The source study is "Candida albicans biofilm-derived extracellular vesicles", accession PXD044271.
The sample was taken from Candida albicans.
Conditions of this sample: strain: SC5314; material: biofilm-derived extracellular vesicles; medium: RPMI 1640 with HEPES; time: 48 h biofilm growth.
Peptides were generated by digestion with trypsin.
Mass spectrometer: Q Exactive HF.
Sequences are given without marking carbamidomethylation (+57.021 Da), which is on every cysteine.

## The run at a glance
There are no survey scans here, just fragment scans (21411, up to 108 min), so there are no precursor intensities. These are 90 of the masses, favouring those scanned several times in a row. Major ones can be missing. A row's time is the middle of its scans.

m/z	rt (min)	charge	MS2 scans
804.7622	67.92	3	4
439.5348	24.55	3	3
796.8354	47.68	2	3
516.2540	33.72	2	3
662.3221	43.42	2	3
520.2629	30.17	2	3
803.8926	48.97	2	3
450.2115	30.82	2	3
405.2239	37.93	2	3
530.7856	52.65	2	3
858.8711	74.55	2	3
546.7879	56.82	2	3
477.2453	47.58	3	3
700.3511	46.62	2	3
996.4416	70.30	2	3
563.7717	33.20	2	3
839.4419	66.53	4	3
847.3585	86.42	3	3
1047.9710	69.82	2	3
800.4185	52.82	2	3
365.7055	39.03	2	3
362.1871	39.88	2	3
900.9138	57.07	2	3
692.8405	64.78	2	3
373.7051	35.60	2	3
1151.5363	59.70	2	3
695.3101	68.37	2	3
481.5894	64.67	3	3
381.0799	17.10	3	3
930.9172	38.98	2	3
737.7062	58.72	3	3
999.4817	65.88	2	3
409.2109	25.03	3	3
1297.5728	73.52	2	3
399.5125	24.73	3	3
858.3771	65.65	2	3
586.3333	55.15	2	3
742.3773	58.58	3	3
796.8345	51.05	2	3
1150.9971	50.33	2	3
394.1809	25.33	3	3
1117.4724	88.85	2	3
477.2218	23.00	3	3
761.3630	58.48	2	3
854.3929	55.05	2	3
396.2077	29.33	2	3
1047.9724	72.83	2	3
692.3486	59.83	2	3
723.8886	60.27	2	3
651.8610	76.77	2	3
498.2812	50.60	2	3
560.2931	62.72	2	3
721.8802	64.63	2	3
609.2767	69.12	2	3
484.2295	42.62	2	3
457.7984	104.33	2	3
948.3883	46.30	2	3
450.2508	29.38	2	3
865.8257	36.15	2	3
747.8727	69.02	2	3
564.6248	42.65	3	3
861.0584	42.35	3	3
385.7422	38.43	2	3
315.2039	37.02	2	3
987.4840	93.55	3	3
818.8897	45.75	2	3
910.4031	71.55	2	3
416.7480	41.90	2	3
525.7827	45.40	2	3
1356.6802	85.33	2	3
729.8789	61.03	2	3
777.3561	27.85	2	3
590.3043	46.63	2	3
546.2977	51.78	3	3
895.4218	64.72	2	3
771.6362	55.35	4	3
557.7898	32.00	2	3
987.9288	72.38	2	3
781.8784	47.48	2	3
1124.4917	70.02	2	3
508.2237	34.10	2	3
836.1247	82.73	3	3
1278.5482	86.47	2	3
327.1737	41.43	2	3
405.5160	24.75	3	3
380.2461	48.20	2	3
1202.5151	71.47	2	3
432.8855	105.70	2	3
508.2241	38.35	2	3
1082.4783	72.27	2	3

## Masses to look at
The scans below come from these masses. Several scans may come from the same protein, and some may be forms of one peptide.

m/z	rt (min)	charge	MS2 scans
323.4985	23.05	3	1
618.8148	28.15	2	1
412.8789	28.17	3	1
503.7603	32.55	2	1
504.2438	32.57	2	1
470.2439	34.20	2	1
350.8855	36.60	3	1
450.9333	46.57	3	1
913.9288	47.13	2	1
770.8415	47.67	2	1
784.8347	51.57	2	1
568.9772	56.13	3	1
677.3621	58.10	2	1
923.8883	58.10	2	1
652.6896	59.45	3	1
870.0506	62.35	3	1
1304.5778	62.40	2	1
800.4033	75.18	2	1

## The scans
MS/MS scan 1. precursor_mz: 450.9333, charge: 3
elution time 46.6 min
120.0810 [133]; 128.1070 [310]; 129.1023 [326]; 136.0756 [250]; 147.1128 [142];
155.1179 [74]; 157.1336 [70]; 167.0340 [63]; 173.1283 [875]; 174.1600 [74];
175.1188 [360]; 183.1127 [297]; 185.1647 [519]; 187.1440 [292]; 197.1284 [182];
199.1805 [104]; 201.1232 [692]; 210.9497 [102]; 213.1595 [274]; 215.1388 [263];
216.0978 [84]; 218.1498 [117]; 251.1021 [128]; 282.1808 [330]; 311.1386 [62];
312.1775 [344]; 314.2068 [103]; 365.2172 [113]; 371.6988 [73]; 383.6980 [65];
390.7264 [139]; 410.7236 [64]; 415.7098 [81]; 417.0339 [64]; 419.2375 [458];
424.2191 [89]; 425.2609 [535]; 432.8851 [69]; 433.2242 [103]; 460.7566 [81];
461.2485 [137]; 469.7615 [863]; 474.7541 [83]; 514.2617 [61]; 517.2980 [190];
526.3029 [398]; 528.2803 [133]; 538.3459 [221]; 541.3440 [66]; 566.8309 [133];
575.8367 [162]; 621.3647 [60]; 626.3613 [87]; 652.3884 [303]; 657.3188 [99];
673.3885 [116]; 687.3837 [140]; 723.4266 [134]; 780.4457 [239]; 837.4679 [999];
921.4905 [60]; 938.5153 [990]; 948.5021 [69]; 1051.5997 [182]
Rank 1: no reliable match

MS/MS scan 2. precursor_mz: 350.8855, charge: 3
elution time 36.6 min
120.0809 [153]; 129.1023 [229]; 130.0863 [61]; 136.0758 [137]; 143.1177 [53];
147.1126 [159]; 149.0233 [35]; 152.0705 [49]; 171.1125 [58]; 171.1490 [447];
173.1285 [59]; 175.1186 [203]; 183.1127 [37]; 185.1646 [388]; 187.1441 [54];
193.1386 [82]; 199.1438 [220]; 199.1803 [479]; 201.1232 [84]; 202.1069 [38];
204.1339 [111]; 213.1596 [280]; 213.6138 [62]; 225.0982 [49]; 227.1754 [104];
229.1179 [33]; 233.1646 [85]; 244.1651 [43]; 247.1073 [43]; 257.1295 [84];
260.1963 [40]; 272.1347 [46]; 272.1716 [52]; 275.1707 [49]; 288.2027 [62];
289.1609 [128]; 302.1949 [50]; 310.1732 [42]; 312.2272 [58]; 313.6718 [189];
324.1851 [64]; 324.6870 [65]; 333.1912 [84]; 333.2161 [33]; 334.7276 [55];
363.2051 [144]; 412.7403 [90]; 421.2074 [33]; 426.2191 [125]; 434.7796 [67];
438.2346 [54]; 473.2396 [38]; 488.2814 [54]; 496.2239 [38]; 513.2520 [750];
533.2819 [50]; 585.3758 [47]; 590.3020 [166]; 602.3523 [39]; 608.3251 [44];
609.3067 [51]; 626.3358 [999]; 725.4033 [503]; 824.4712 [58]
Rank 1: IIVVISHNR - 99%
Labelled peaks: 171.1490 int(VV-CO), 173.1285 int(IS-CO), 175.1186 y1, 183.1127 int(IS-H2O), 185.1646 int(IV-CO), 199.1438 int(VV), 199.1803 a2, 201.1232 int(IS), 213.1596 int(IV), 213.6138 y3²⁺, 225.0982 int(SH), 227.1754 b2, 257.1295 y4²⁺, 272.1347 y2-NH3, 289.1609 y2, 312.2272 int(IVV), 313.6718 y5²⁺, 363.2051 y6²⁺, 412.7403 y7²⁺, 426.2191 y3, 496.2239 y4-NH3, 513.2520 y4, 608.3251 y5-H2O, 609.3067 y5-NH3, 626.3358 y5, 725.4033 y6, 824.4712 y7

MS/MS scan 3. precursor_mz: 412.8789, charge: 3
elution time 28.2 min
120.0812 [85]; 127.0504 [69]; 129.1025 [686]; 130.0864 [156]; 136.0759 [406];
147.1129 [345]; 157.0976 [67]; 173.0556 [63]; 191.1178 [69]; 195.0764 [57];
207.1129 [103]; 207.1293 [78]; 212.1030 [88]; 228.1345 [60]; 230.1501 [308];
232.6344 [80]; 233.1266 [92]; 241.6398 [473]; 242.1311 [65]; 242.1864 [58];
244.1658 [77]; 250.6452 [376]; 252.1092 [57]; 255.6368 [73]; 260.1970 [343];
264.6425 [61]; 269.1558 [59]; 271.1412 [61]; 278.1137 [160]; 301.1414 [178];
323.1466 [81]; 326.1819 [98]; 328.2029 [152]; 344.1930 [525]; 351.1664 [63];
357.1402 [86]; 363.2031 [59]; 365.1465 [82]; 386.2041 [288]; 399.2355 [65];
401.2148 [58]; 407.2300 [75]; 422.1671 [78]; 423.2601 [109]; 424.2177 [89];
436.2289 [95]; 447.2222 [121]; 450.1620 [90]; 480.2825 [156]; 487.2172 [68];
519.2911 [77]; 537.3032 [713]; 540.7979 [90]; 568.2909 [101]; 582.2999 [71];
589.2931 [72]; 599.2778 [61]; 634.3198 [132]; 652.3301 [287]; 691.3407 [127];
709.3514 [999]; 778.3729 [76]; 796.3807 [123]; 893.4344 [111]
Rank 1: TKNPSGDGGYLK - 99%
Labelled peaks: 129.1025 y1-H2O, 130.0864 y1-NH3, 136.0759 imm(Y), 147.1129 y1, 173.0556 int(GD), 212.1030 int(NP), 230.1501 b2, 242.1864 y2-H2O, 255.6368 b5-H2O²⁺, 260.1970 y2, 264.6425 b5²⁺, 269.1558 y5²⁺, 278.1137 int(GGY), 326.1819 b3-H2O, 344.1930 b3, 357.1402 int(PSGD), 423.2601 y3, 424.2177 b4-NH3, 447.2222 y9²⁺, 480.2825 y4, 537.3032 y5, 568.2909 y11²⁺, 634.3198 y6-H2O, 652.3301 y6, 691.3407 y7-H2O, 709.3514 y7, 778.3729 y8-H2O, 796.3807 y8, 893.4344 y9

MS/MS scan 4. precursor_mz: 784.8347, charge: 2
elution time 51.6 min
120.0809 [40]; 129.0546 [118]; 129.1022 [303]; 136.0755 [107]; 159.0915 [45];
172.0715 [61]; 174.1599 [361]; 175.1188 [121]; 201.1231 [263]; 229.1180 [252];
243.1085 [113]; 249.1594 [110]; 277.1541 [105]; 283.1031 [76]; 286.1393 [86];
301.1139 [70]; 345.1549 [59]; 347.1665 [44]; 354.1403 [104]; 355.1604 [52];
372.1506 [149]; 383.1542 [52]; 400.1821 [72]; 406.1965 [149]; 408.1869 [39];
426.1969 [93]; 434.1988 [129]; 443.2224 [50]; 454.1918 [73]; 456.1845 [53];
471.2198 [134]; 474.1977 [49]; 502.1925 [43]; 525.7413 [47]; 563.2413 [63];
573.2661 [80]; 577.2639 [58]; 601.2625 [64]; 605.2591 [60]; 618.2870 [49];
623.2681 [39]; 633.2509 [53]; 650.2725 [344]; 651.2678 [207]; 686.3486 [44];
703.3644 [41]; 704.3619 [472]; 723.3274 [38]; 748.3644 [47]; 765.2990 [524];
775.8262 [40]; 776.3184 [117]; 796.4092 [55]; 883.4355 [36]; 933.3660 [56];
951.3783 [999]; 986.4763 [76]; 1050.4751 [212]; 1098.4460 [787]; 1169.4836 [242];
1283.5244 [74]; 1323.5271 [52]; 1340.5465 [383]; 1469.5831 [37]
Rank 1: VEGNAFWDSESGDR - 99%
Labelled peaks: 120.0809 imm(F), 159.0915 imm(W), 172.0715 int(GN), 175.1188 y1, 201.1231 a2, 229.1180 b2, 243.1085 int(GNA), 283.1031 int(EGN-H2O), 286.1393 b3, 301.1139 int(EGN), 347.1665 y3, 372.1506 int(EGNA), 383.1542 y7²⁺, 400.1821 b4, 434.1988 y4, 443.2224 a5, 454.1918 b5-NH3, 471.2198 b5, 563.2413 y5, 601.2625 b6-NH3, 618.2870 b6, 633.2509 y6-NH3, 650.2725 y6, 765.2990 y7, 775.8262 parent-H2O²⁺, 776.3184 parent-NH3²⁺, 933.3660 y8-H2O, 951.3783 y8, 1098.4460 y9, 1169.4836 y10, 1283.5244 y11, 1323.5271 y12-NH3, 1340.5465 y12, 1469.5831 y13

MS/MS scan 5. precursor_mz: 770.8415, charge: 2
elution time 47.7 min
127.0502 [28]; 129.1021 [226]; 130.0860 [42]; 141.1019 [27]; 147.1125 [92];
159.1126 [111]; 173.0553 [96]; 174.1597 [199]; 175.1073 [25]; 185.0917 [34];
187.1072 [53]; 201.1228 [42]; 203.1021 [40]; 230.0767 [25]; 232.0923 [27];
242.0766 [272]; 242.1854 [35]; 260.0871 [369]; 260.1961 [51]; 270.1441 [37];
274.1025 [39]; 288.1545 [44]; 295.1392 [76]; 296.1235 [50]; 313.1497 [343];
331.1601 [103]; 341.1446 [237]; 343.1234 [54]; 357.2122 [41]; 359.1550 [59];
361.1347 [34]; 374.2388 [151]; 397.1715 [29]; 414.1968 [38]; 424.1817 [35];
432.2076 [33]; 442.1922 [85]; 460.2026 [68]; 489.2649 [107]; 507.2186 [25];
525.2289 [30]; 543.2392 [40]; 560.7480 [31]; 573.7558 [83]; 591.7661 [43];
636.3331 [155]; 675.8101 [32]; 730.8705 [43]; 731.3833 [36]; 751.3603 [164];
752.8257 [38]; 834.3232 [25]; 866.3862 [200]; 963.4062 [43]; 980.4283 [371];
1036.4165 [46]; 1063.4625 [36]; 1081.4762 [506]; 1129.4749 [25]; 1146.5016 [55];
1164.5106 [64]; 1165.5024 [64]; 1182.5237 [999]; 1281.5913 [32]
Rank 1: GDSVTTNDDFDNLK - 99%
Labelled peaks: 129.1021 y1-H2O, 130.0860 y1-NH3, 147.1125 y1, 159.1126 int(SV-CO), 173.0553 b2, 175.1073 int(TT-CO), 185.0917 int(TT-H2O), 187.1072 int(SV), 201.1228 int(VT), 203.1021 int(TT), 230.0767 int(ND), 232.0923 a3, 242.0766 b3-H2O, 242.1854 y2-H2O, 260.0871 b3, 260.1961 y2, 270.1441 int(SVT-H2O), 288.1545 int(SVT), 331.1601 a4, 341.1446 b4-H2O, 357.2122 y3-NH3, 359.1550 b4, 374.2388 y3, 432.2076 a5, 442.1922 b5-H2O, 460.2026 b5, 489.2649 y4, 543.2392 b6-H2O, 591.7661 y10²⁺, 636.3331 y5, 675.8101 y12-H2O²⁺, 751.3603 y6, 866.3862 y7, 963.4062 y8-NH3, 980.4283 y8, 1063.4625 y9-H2O, 1081.4762 y9, 1164.5106 y10-H2O, 1165.5024 y10-NH3, 1182.5237 y10, 1281.5913 y11

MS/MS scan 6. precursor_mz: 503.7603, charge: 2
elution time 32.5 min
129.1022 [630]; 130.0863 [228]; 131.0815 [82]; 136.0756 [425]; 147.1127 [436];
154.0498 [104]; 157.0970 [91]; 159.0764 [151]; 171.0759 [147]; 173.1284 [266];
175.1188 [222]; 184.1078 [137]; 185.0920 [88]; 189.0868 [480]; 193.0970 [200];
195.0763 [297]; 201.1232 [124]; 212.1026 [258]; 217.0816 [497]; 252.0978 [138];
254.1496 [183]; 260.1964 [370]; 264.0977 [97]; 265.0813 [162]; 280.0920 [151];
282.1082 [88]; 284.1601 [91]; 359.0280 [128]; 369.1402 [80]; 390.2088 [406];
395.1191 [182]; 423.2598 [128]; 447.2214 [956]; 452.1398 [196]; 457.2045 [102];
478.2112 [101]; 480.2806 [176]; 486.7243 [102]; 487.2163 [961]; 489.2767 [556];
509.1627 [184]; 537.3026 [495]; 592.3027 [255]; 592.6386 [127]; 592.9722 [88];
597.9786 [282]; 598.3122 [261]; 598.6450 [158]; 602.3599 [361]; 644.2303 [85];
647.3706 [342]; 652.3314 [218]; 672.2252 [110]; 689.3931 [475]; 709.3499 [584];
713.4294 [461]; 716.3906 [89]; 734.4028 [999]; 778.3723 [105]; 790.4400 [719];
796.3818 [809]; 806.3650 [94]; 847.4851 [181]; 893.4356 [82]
Rank 1: SETSLVSQR - 99%
Labelled peaks: 175.1188 y1, 189.0868 a2, 217.0816 b2, 390.2088 y3, 489.2767 y4, 602.3599 y5, 689.3931 y6, 790.4400 y7
Another precursor seems to contribute: NPSGDGGYLK, 2+, precursor 504.24. Ions: 147.1127 y1, 212.1026 b2, 260.1964 y2, 423.2598 y3, 480.2806 y4, 537.3026 y5, 652.3314 y6, 709.3499 y7, 796.3818 y8, 893.4356 y9

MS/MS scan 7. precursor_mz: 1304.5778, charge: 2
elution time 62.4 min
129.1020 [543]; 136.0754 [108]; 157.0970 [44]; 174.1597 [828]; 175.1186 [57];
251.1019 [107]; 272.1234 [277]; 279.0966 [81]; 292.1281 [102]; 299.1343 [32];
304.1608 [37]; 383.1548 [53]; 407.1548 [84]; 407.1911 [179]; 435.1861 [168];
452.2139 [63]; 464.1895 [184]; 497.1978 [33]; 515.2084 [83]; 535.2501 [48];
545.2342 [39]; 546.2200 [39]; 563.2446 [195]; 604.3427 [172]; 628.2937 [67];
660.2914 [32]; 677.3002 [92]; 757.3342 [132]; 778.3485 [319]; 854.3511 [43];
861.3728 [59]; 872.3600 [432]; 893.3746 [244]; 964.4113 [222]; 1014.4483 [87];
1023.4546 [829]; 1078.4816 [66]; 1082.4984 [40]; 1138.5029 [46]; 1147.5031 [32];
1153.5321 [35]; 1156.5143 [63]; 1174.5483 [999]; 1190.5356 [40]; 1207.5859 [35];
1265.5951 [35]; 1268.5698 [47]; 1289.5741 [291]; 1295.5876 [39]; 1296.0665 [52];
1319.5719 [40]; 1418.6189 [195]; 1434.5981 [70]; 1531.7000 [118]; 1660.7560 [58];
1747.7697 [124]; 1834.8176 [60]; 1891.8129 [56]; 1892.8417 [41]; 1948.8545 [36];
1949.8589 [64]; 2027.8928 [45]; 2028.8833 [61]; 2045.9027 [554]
Rank 1: GVDYQPGGSSELEDPLADTNVCER - 99%
Labelled peaks: 129.1020 a2, 136.0754 imm(Y), 157.0970 b2, 175.1186 y1, 251.1019 int(DY-CO), 272.1234 b3, 279.0966 int(DY), 292.1281 int(YQ), 299.1343 int(PGGS), 304.1608 y2, 407.1548 int(DYQ), 407.1911 a4, 435.1861 b4, 464.1895 y3, 515.2084 int(PGGSSE), 535.2501 a5, 545.2342 b5-H2O, 546.2200 b5-NH3, 563.2446 b5, 660.2914 b6, 677.3002 y5, 778.3485 y6, 861.3728 b9, 893.3746 y7, 964.4113 y8, 1014.4483 y19-H2O²⁺, 1023.4546 y19²⁺, 1078.4816 y20-H2O²⁺, 1174.5483 y10, 1190.5356 b12, 1289.5741 y11, 1296.0665 parent-NH3²⁺, 1319.5719 b13, 1418.6189 y12, 1434.5981 b14, 1531.7000 y13, 1660.7560 y14, 1747.7697 y15, 1834.8176 y16, 1891.8129 y17, 1948.8545 y18, 1949.8589 y18 13C, 2027.8928 b20-H2O, 2028.8833 b20-H2O 13C, 2045.9027 b20

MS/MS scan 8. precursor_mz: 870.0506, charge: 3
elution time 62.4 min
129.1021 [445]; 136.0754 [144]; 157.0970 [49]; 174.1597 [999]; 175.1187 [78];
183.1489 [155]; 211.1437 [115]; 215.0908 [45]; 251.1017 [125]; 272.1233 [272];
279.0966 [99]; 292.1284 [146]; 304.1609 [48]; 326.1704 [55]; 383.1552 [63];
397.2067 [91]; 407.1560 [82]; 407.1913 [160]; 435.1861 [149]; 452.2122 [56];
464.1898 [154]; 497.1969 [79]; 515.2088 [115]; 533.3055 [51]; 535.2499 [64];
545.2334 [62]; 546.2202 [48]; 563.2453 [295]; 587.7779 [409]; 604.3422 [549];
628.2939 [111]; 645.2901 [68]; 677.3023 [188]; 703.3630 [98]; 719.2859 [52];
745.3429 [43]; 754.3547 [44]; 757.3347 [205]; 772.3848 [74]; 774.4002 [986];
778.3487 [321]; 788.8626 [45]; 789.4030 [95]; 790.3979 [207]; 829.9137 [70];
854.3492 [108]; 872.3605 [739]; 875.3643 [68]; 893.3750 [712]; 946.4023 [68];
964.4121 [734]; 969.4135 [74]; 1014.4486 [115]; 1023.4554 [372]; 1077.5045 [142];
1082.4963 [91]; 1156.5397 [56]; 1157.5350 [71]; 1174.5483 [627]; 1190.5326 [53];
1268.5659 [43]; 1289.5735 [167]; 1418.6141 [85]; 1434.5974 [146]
Same neutral mass as scan 7, in a different charge state and at about the same time. Recurring here: that scan's y5, y6, y7, y8, y10, y11, y12 and y19²⁺.
Rank 1: GVDYQPGGSSELEDPLADTNVCER - 99%
Labelled peaks: 129.1021 a2, 136.0754 imm(Y), 157.0970 b2, 175.1187 y1, 183.1489 int(PL-CO), 211.1437 int(PL), 251.1017 int(DY-CO), 272.1233 b3, 279.0966 int(DY), 292.1284 int(YQ), 304.1609 y2, 326.1704 int(DPL), 397.2067 int(DPLA), 407.1560 int(DYQ), 407.1913 a4, 435.1861 b4, 464.1898 y3, 515.2088 int(PGGSSE), 535.2499 a5, 545.2334 b5-H2O, 546.2202 b5-NH3, 563.2453 b5, 587.7779 y10²⁺, 645.2901 y11²⁺, 677.3023 y5, 778.3487 y6, 875.3643 y7-H2O, 893.3750 y7, 964.4121 y8, 1014.4486 y19-H2O²⁺, 1023.4554 y19²⁺, 1077.5045 y9, 1156.5397 y10-H2O, 1157.5350 y10-H2O 13C, 1174.5483 y10, 1190.5326 b12, 1289.5735 y11, 1418.6141 y12, 1434.5974 b14

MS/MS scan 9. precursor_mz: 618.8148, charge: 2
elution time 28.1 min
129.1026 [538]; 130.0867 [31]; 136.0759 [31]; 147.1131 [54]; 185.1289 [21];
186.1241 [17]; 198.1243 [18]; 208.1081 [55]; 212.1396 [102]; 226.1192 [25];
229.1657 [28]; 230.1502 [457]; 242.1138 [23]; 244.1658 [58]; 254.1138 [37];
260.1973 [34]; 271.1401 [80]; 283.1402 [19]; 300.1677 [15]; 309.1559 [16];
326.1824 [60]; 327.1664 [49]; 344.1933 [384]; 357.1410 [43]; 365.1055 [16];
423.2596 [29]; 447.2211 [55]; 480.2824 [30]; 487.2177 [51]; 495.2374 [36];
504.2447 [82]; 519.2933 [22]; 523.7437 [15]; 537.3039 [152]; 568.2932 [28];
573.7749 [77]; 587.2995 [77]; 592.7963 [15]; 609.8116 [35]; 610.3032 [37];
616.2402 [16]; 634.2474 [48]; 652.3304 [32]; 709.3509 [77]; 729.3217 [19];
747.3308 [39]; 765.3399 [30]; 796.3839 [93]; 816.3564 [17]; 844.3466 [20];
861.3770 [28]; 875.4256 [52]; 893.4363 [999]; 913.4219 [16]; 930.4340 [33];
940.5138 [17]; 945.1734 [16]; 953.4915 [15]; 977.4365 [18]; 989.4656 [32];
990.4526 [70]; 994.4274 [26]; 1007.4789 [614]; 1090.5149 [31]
The same neutral mass as scan 3, in a different charge state and at about the same time. Recurring here: scan 3's y4, y5, y6, y7, y8, y9, y9²⁺ and y11²⁺.
Rank 1: TKNPSGDGGYLK - 99%
Labelled peaks: 129.1026 y1-H2O, 130.0867 y1-NH3, 136.0759 imm(Y), 147.1131 y1, 212.1396 b2-H2O, 230.1502 b2, 242.1138 int(PSG), 260.1973 y2, 326.1824 b3-H2O, 327.1664 b3-NH3, 344.1933 b3, 357.1410 int(PSGD), 423.2596 y3, 447.2211 y9²⁺, 480.2824 y4, 495.2374 y10-H2O²⁺, 504.2447 y10²⁺, 537.3039 y5, 568.2932 y11²⁺, 609.8116 parent-H2O²⁺, 610.3032 parent-NH3²⁺, 652.3304 y6, 709.3509 y7, 796.3839 y8, 875.4256 y9-H2O, 893.4363 y9, 977.4365 b10, 989.4656 y10-H2O, 990.4526 y10-NH3, 1007.4789 y10, 1090.5149 b11

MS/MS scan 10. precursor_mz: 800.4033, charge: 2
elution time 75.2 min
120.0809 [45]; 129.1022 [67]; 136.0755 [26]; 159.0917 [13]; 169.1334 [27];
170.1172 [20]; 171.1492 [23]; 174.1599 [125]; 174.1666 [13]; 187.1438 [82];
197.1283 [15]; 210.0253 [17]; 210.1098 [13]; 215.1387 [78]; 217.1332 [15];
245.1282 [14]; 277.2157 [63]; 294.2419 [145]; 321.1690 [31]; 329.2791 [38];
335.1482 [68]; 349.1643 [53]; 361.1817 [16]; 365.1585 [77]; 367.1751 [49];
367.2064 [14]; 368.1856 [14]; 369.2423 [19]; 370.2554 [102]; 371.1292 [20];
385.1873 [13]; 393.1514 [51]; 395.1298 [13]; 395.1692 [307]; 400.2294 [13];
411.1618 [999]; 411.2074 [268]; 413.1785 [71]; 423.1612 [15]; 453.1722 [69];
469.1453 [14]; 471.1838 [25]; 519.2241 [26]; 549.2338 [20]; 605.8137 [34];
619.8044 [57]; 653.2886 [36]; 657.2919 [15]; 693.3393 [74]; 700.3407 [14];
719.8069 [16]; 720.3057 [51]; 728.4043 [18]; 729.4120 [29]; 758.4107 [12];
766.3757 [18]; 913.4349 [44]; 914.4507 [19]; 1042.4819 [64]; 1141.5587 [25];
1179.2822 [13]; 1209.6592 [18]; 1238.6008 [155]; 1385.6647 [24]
Rank 1: TIFPVEFIYEGER - 99%
Labelled peaks: 120.0809 imm(F), 136.0755 imm(Y), 187.1438 a2, 197.1283 b2-H2O, 215.1387 b2, 361.1817 y3, 619.8044 y10²⁺, 653.2886 y5, 693.3393 y11²⁺, 766.3757 y6, 913.4349 y7, 1042.4819 y8, 1141.5587 y9, 1238.6008 y10, 1385.6647 y11

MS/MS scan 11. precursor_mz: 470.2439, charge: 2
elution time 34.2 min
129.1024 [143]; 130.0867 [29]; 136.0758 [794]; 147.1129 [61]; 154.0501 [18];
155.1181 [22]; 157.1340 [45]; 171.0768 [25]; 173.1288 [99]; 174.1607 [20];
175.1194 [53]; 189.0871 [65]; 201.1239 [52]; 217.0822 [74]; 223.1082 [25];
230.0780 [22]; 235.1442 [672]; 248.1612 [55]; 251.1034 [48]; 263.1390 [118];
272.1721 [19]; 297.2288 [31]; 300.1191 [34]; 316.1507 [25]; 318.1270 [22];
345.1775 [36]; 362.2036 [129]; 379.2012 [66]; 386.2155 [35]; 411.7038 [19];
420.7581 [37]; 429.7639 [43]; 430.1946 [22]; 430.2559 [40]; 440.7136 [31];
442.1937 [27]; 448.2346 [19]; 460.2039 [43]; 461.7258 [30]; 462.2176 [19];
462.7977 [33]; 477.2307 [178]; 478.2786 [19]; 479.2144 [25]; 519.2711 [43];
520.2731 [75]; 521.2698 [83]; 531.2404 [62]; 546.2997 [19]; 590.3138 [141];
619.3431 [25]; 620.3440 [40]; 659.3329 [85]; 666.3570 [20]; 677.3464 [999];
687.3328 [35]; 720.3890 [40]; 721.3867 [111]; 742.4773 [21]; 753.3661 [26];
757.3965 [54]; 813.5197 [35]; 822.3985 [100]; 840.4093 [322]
Rank 1: VYSIDNTK - 99%
Labelled peaks: 129.1024 y1-H2O, 130.0867 y1-NH3, 136.0758 imm(Y), 147.1129 y1, 173.1288 int(SI-CO), 201.1239 int(SI), 223.1082 int(YS-CO), 230.0780 int(DN), 235.1442 a2, 248.1612 y2, 251.1034 int(YS), 263.1390 b2, 316.1507 int(SID), 345.1775 y3-NH3, 362.2036 y3, 411.7038 y7-H2O²⁺, 430.1946 int(SIDN), 460.2039 y4-NH3, 461.7258 parent-NH3²⁺, 477.2307 y4, 479.2144 int(YSID), 590.3138 y5, 659.3329 y6-H2O, 677.3464 y6, 822.3985 y7-H2O, 840.4093 y7

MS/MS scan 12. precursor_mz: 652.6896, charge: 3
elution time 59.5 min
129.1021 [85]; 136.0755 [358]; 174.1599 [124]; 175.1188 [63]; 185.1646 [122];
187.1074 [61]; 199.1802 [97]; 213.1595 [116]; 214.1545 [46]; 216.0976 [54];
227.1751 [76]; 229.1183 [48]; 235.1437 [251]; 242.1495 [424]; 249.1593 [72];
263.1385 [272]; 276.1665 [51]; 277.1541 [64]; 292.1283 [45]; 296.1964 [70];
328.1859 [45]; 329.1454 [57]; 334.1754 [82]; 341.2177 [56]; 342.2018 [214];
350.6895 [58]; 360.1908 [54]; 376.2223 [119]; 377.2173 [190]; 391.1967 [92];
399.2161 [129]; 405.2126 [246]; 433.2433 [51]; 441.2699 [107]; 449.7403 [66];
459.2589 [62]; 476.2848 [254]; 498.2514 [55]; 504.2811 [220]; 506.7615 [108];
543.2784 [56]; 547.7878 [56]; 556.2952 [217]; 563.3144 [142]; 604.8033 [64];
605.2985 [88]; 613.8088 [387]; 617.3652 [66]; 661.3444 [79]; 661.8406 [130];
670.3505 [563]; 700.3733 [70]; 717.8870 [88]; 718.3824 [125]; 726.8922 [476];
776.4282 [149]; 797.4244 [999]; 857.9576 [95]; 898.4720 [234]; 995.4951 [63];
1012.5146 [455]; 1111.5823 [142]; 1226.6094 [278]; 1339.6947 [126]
Rank 1: AGIYVILDVNTPHSSITR - 99%
Labelled peaks: 136.0755 imm(Y), 175.1188 y1, 185.1646 int(VI-CO), 199.1802 int(IL-CO), 213.1595 int(VI), 214.1545 a3, 216.0976 int(NT), 227.1751 int(IL), 229.1183 int(LD), 235.1437 int(YV-CO), 242.1495 b3, 249.1593 int(IY-CO), 263.1385 int(YV), 276.1665 y2, 277.1541 int(IY), 328.1859 int(LDV), 329.1454 int(DVN), 334.1754 int(GIY), 342.2018 int(ILD), 350.6895 y6²⁺, 376.2223 int(IYV), 377.2173 a4, 399.2161 y7²⁺, 405.2126 b4, 433.2433 int(GIYV), 441.2699 int(VILD), 449.7403 y8²⁺, 459.2589 y4-NH3, 476.2848 y4, 498.2514 y9-NH3²⁺, 504.2811 b5, 506.7615 y9²⁺, 547.7878 y10-NH3²⁺, 556.2952 y10²⁺, 563.3144 y5, 604.8033 y11-H2O²⁺, 605.2985 y11-NH3²⁺, 613.8088 y11²⁺, 617.3652 b6, 661.3444 y12-H2O²⁺, 661.8406 y12-NH3²⁺, 670.3505 y12²⁺, 700.3733 y6, 717.8870 y13-H2O²⁺, 718.3824 y13-NH3²⁺, 726.8922 y13²⁺, 776.4282 y14²⁺, 797.4244 y7, 857.9576 y15²⁺, 898.4720 y8, 995.4951 y9-NH3, 1012.5146 y9, 1111.5823 y10, 1226.6094 y11, 1339.6947 y12

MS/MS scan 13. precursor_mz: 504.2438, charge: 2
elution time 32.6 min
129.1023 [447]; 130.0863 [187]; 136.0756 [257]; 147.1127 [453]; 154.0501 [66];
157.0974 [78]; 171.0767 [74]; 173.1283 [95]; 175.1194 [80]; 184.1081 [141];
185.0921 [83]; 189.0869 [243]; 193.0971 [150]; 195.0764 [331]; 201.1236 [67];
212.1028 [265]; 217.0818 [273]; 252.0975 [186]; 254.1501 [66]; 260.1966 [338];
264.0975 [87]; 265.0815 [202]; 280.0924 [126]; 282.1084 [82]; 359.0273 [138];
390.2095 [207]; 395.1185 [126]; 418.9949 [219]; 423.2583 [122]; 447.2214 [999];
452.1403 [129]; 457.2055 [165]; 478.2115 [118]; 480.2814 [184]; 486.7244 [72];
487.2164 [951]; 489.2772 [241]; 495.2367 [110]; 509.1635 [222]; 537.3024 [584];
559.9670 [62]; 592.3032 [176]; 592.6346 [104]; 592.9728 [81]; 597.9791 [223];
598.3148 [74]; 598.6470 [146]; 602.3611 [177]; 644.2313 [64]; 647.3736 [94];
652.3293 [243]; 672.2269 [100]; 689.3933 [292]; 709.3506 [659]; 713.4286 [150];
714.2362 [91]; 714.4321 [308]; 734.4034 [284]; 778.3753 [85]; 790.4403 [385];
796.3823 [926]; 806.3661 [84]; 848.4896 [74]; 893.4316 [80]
Compared with scan 3, the neutral mass is about 229.14 Da lighter. The peaks in common include scan 3's y3, y4, y5, y6, y7, y8, y9 and y9²⁺.
Rank 1: NPSGDGGYLK - 99%
Labelled peaks: 129.1023 y1-H2O, 130.0863 y1-NH3, 136.0756 imm(Y), 147.1127 y1, 157.0974 int(PS-CO), 184.1081 a2, 185.0921 int(PS), 195.0764 b2-NH3, 212.1028 b2, 260.1966 y2, 282.1084 b3-NH3, 423.2583 y3, 447.2214 y9²⁺, 480.2814 y4, 495.2367 parent-H2O²⁺, 537.3024 y5, 652.3293 y6, 709.3506 y7, 778.3753 y8-H2O, 796.3823 y8, 893.4316 y9

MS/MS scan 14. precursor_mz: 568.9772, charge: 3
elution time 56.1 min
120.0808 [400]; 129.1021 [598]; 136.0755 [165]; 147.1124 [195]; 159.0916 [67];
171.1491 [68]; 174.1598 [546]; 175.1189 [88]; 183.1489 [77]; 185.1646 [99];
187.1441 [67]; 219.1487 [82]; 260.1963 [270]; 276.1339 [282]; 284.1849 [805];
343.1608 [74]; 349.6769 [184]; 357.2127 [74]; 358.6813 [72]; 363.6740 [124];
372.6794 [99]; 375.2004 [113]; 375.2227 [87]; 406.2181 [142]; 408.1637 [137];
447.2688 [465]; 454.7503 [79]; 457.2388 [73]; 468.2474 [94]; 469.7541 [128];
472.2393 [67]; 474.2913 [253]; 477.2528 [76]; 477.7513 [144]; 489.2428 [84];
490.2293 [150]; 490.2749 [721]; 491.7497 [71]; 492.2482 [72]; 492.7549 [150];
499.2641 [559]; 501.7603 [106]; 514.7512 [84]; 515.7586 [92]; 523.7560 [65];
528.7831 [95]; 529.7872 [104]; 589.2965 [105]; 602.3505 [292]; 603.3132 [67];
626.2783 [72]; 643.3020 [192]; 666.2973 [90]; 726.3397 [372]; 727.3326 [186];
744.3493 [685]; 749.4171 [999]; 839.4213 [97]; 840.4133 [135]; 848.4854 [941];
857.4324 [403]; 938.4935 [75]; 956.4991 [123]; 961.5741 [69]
Rank 1: KVEDGNTLVFQVDIK - 99%
Labelled peaks: 120.0808 imm(F), 129.1021 y1-H2O, 147.1124 y1, 260.1963 y2, 276.1339 int(FQ), 343.1608 int(QVD), 357.2127 b3, 363.6740 b7-H2O²⁺, 372.6794 b7²⁺, 375.2004 int(VFQ), 375.2227 y3, 469.7541 b9-H2O²⁺, 472.2393 b4, 474.2913 y4, 490.2293 int(FQVD), 602.3505 y5, 626.2783 b6-NH3, 643.3020 b6, 726.3397 b7-H2O, 744.3493 b7, 749.4171 y6, 839.4213 b8-H2O, 840.4133 b8-NH3, 848.4854 y7, 857.4324 b8, 938.4935 b9-H2O, 956.4991 b9, 961.5741 y8

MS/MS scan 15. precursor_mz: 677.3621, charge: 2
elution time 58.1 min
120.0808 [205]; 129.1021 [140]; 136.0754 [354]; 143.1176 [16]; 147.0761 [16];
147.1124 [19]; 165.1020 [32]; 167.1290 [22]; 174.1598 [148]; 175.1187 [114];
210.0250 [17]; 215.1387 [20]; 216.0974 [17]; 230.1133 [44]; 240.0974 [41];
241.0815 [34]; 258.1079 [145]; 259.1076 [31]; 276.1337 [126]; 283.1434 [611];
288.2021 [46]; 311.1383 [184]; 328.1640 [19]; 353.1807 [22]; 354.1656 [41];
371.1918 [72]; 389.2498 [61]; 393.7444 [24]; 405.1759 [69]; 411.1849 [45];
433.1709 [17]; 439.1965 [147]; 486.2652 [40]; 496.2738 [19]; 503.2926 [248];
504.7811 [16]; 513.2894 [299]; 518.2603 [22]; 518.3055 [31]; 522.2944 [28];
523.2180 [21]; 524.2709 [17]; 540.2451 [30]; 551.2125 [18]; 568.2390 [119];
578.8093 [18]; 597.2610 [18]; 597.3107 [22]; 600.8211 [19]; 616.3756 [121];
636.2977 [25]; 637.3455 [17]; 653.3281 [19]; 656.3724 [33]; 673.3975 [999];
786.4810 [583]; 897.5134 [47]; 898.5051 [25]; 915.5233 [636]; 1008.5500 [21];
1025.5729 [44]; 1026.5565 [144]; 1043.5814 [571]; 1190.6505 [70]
Rank 1: YFQELGINTIR - 99%
Labelled peaks: 120.0808 imm(F), 136.0754 imm(Y), 175.1187 y1, 215.1387 int(TI), 216.0974 int(NT), 230.1133 int(QE-CO), 240.0974 int(QE-H2O), 258.1079 int(QE), 276.1337 int(FQ), 283.1434 a2, 288.2021 y2, 311.1383 b2, 353.1807 int(QEL-H2O), 371.1918 int(QEL), 389.2498 y3, 393.7444 y7²⁺, 405.1759 int(FQE), 439.1965 b3, 486.2652 y4-NH3, 503.2926 y4, 513.2894 y9-H2O²⁺, 518.2603 int(FQEL), 522.2944 y9²⁺, 540.2451 a4, 551.2125 b4-NH3, 568.2390 b4, 616.3756 y5, 656.3724 y6-NH3, 673.3975 y6, 786.4810 y7, 897.5134 y8-H2O, 898.5051 y8-NH3, 915.5233 y8, 1025.5729 y9-H2O, 1026.5565 y9-NH3, 1043.5814 y9, 1190.6505 y10

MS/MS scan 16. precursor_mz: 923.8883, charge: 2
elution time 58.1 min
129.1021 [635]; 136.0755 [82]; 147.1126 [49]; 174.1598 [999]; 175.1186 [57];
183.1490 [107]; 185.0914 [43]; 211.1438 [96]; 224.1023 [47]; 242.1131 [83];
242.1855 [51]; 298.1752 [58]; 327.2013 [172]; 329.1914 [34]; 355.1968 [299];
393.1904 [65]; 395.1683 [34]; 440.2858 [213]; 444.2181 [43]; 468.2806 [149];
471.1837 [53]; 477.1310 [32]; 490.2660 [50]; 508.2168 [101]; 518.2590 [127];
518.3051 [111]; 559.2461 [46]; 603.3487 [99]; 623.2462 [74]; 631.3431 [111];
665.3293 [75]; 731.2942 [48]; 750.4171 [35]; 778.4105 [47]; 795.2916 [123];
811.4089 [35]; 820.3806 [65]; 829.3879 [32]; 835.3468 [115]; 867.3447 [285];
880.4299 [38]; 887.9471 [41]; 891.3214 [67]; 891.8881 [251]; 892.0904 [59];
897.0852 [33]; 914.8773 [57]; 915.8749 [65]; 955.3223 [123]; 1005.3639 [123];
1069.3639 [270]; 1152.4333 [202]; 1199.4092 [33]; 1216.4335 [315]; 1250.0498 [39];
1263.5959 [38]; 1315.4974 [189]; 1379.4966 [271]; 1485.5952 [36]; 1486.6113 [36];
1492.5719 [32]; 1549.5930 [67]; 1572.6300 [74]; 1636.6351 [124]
Rank 1: LPSGLYFNCGDDDM[Oxidation]AR - 99%
Labelled peaks: 136.0755 imm(Y), 175.1186 y1, 183.1490 a2, 211.1438 b2, 224.1023 int(PSG-H2O), 242.1131 int(PSG), 298.1752 b3, 327.2013 a4, 329.1914 y3-CH4SO, 355.1968 b4, 393.1904 y3, 440.2858 a5, 444.2181 y4-CH4SO, 468.2806 b5, 508.2168 y4, 518.2590 int(PSGLY), 559.2461 y5-CH4SO, 603.3487 a6, 623.2462 y5, 631.3431 b6, 665.3293 int(PSGLYF), 731.2942 y7-CH4SO, 750.4171 a7, 778.4105 b7, 795.2916 y7, 835.3468 y15-CH4SO²⁺, 867.3447 y15²⁺, 891.3214 y8-CH4SO, 891.8881 parent-CH4SO²⁺, 914.8773 parent-H2O²⁺, 955.3223 y8, 1005.3639 y9-CH4SO, 1069.3639 y9, 1152.4333 y10-CH4SO, 1199.4092 y10-NH3, 1216.4335 y10, 1315.4974 y11-CH4SO, 1379.4966 y11, 1485.5952 y13-CH4SO, 1486.6113 y13-CH4SO 13C, 1492.5719 y12, 1549.5930 y13, 1572.6300 y14-CH4SO, 1636.6351 y14

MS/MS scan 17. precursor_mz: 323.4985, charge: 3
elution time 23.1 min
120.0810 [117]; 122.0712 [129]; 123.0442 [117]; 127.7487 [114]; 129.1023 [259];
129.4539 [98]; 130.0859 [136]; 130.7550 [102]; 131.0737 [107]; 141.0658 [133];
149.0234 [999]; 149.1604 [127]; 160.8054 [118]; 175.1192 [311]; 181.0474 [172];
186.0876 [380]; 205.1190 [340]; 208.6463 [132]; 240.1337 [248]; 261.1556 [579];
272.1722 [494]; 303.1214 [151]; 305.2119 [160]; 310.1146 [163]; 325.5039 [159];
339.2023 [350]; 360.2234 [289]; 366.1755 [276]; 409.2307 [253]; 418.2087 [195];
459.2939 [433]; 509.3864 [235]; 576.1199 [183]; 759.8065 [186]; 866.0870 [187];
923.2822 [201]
Rank 1: no peptide assigned

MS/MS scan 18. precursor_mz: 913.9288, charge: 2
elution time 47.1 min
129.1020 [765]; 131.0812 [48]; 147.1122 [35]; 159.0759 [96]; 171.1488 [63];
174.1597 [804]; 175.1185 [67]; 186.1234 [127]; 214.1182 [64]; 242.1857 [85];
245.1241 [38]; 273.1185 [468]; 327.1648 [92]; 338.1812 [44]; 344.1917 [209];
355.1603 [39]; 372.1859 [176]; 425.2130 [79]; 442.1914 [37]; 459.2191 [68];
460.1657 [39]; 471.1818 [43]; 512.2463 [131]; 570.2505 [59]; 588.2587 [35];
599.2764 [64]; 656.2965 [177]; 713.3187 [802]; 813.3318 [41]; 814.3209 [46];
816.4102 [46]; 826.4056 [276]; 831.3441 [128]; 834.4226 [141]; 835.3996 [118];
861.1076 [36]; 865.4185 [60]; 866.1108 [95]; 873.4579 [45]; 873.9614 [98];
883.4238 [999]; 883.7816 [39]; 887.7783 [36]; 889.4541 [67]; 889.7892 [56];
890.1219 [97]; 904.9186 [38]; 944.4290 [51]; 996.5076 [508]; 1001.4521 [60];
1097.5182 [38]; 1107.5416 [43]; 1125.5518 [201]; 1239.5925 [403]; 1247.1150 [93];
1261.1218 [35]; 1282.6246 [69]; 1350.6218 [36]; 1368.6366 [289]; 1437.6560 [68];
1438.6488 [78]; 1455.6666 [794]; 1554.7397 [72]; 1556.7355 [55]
Rank 1: SANVSENELGLGGSSSYR - 99%
Labelled peaks: 131.0812 a2, 159.0759 b2, 175.1185 y1, 186.1234 int(NV-CO), 214.1182 int(NV), 245.1241 a3, 273.1185 b3, 338.1812 y2, 344.1917 a4, 355.1603 b4-NH3, 372.1859 b4, 425.2130 y3, 442.1914 b5-NH3, 459.2191 b5, 460.1657 int(SENE), 512.2463 y4, 570.2505 b6-H2O, 588.2587 b6, 599.2764 y5, 656.2965 y6, 713.3187 y7, 813.3318 b8-H2O, 814.3209 b8-NH3, 826.4056 y8, 831.3441 b8, 865.4185 y9-H2O, 883.4238 y9, 904.9186 parent-H2O²⁺, 944.4290 b9, 996.5076 y10, 1001.4521 b10, 1107.5416 y11-H2O, 1125.5518 y11, 1239.5925 y12, 1350.6218 y13-H2O, 1368.6366 y13, 1437.6560 y14-H2O, 1438.6488 y14-NH3, 1455.6666 y14, 1554.7397 y15

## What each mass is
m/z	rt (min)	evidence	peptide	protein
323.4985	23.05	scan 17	unlabelled	-
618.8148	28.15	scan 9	TKNPSGDGGYLK	PGA4
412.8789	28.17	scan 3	TKNPSGDGGYLK	PGA4
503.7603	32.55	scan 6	SETSLVSQR	ACC1
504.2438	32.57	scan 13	NPSGDGGYLK	PGA4
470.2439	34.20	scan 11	VYSIDNTK	PGA4
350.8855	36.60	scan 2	IIVVISHNR	RSP5
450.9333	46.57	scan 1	unlabelled	-
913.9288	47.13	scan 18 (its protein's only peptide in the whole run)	SANVSENELGLGGSSSYR	SEC23 (rests on one peptide)
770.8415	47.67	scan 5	GDSVTTNDDFDNLK	PGA4
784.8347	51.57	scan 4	VEGNAFWDSESGDR	PGA4
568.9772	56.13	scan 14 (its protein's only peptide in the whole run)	KVEDGNTLVFQVDIK	RPL25 (rests on one peptide)
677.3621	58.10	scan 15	YFQELGINTIR	PGA4
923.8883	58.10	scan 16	LPSGLYFNCGDDDM[Oxidation]AR	PGA4
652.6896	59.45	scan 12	AGIYVILDVNTPHSSITR	PGA4
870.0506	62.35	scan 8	GVDYQPGGSSELEDPLADTNVCER	PGA4
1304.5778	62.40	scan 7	GVDYQPGGSSELEDPLADTNVCER	PGA4
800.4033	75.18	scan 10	TIFPVEFIYEGER	ACC1

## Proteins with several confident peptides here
- Scans 3, 4, 5, 7, 8, 9, 11, 12, 13, 15 and 16: 9 peptides of 1,3-beta-glucanosyltransferase PGA4 (PGA4, Q5AJY5). These scans cover residues 24-37, 42-65, 69-87, 99-116, 199-214, 302-315 and 321-332 of its 451 residues.
- Scans 6 and 10: 2 peptides of Acetyl-CoA carboxylase (ACC1, A0A1D8PRR7). These scans cover residues 478-486 and 657-669 of its 2271 residues.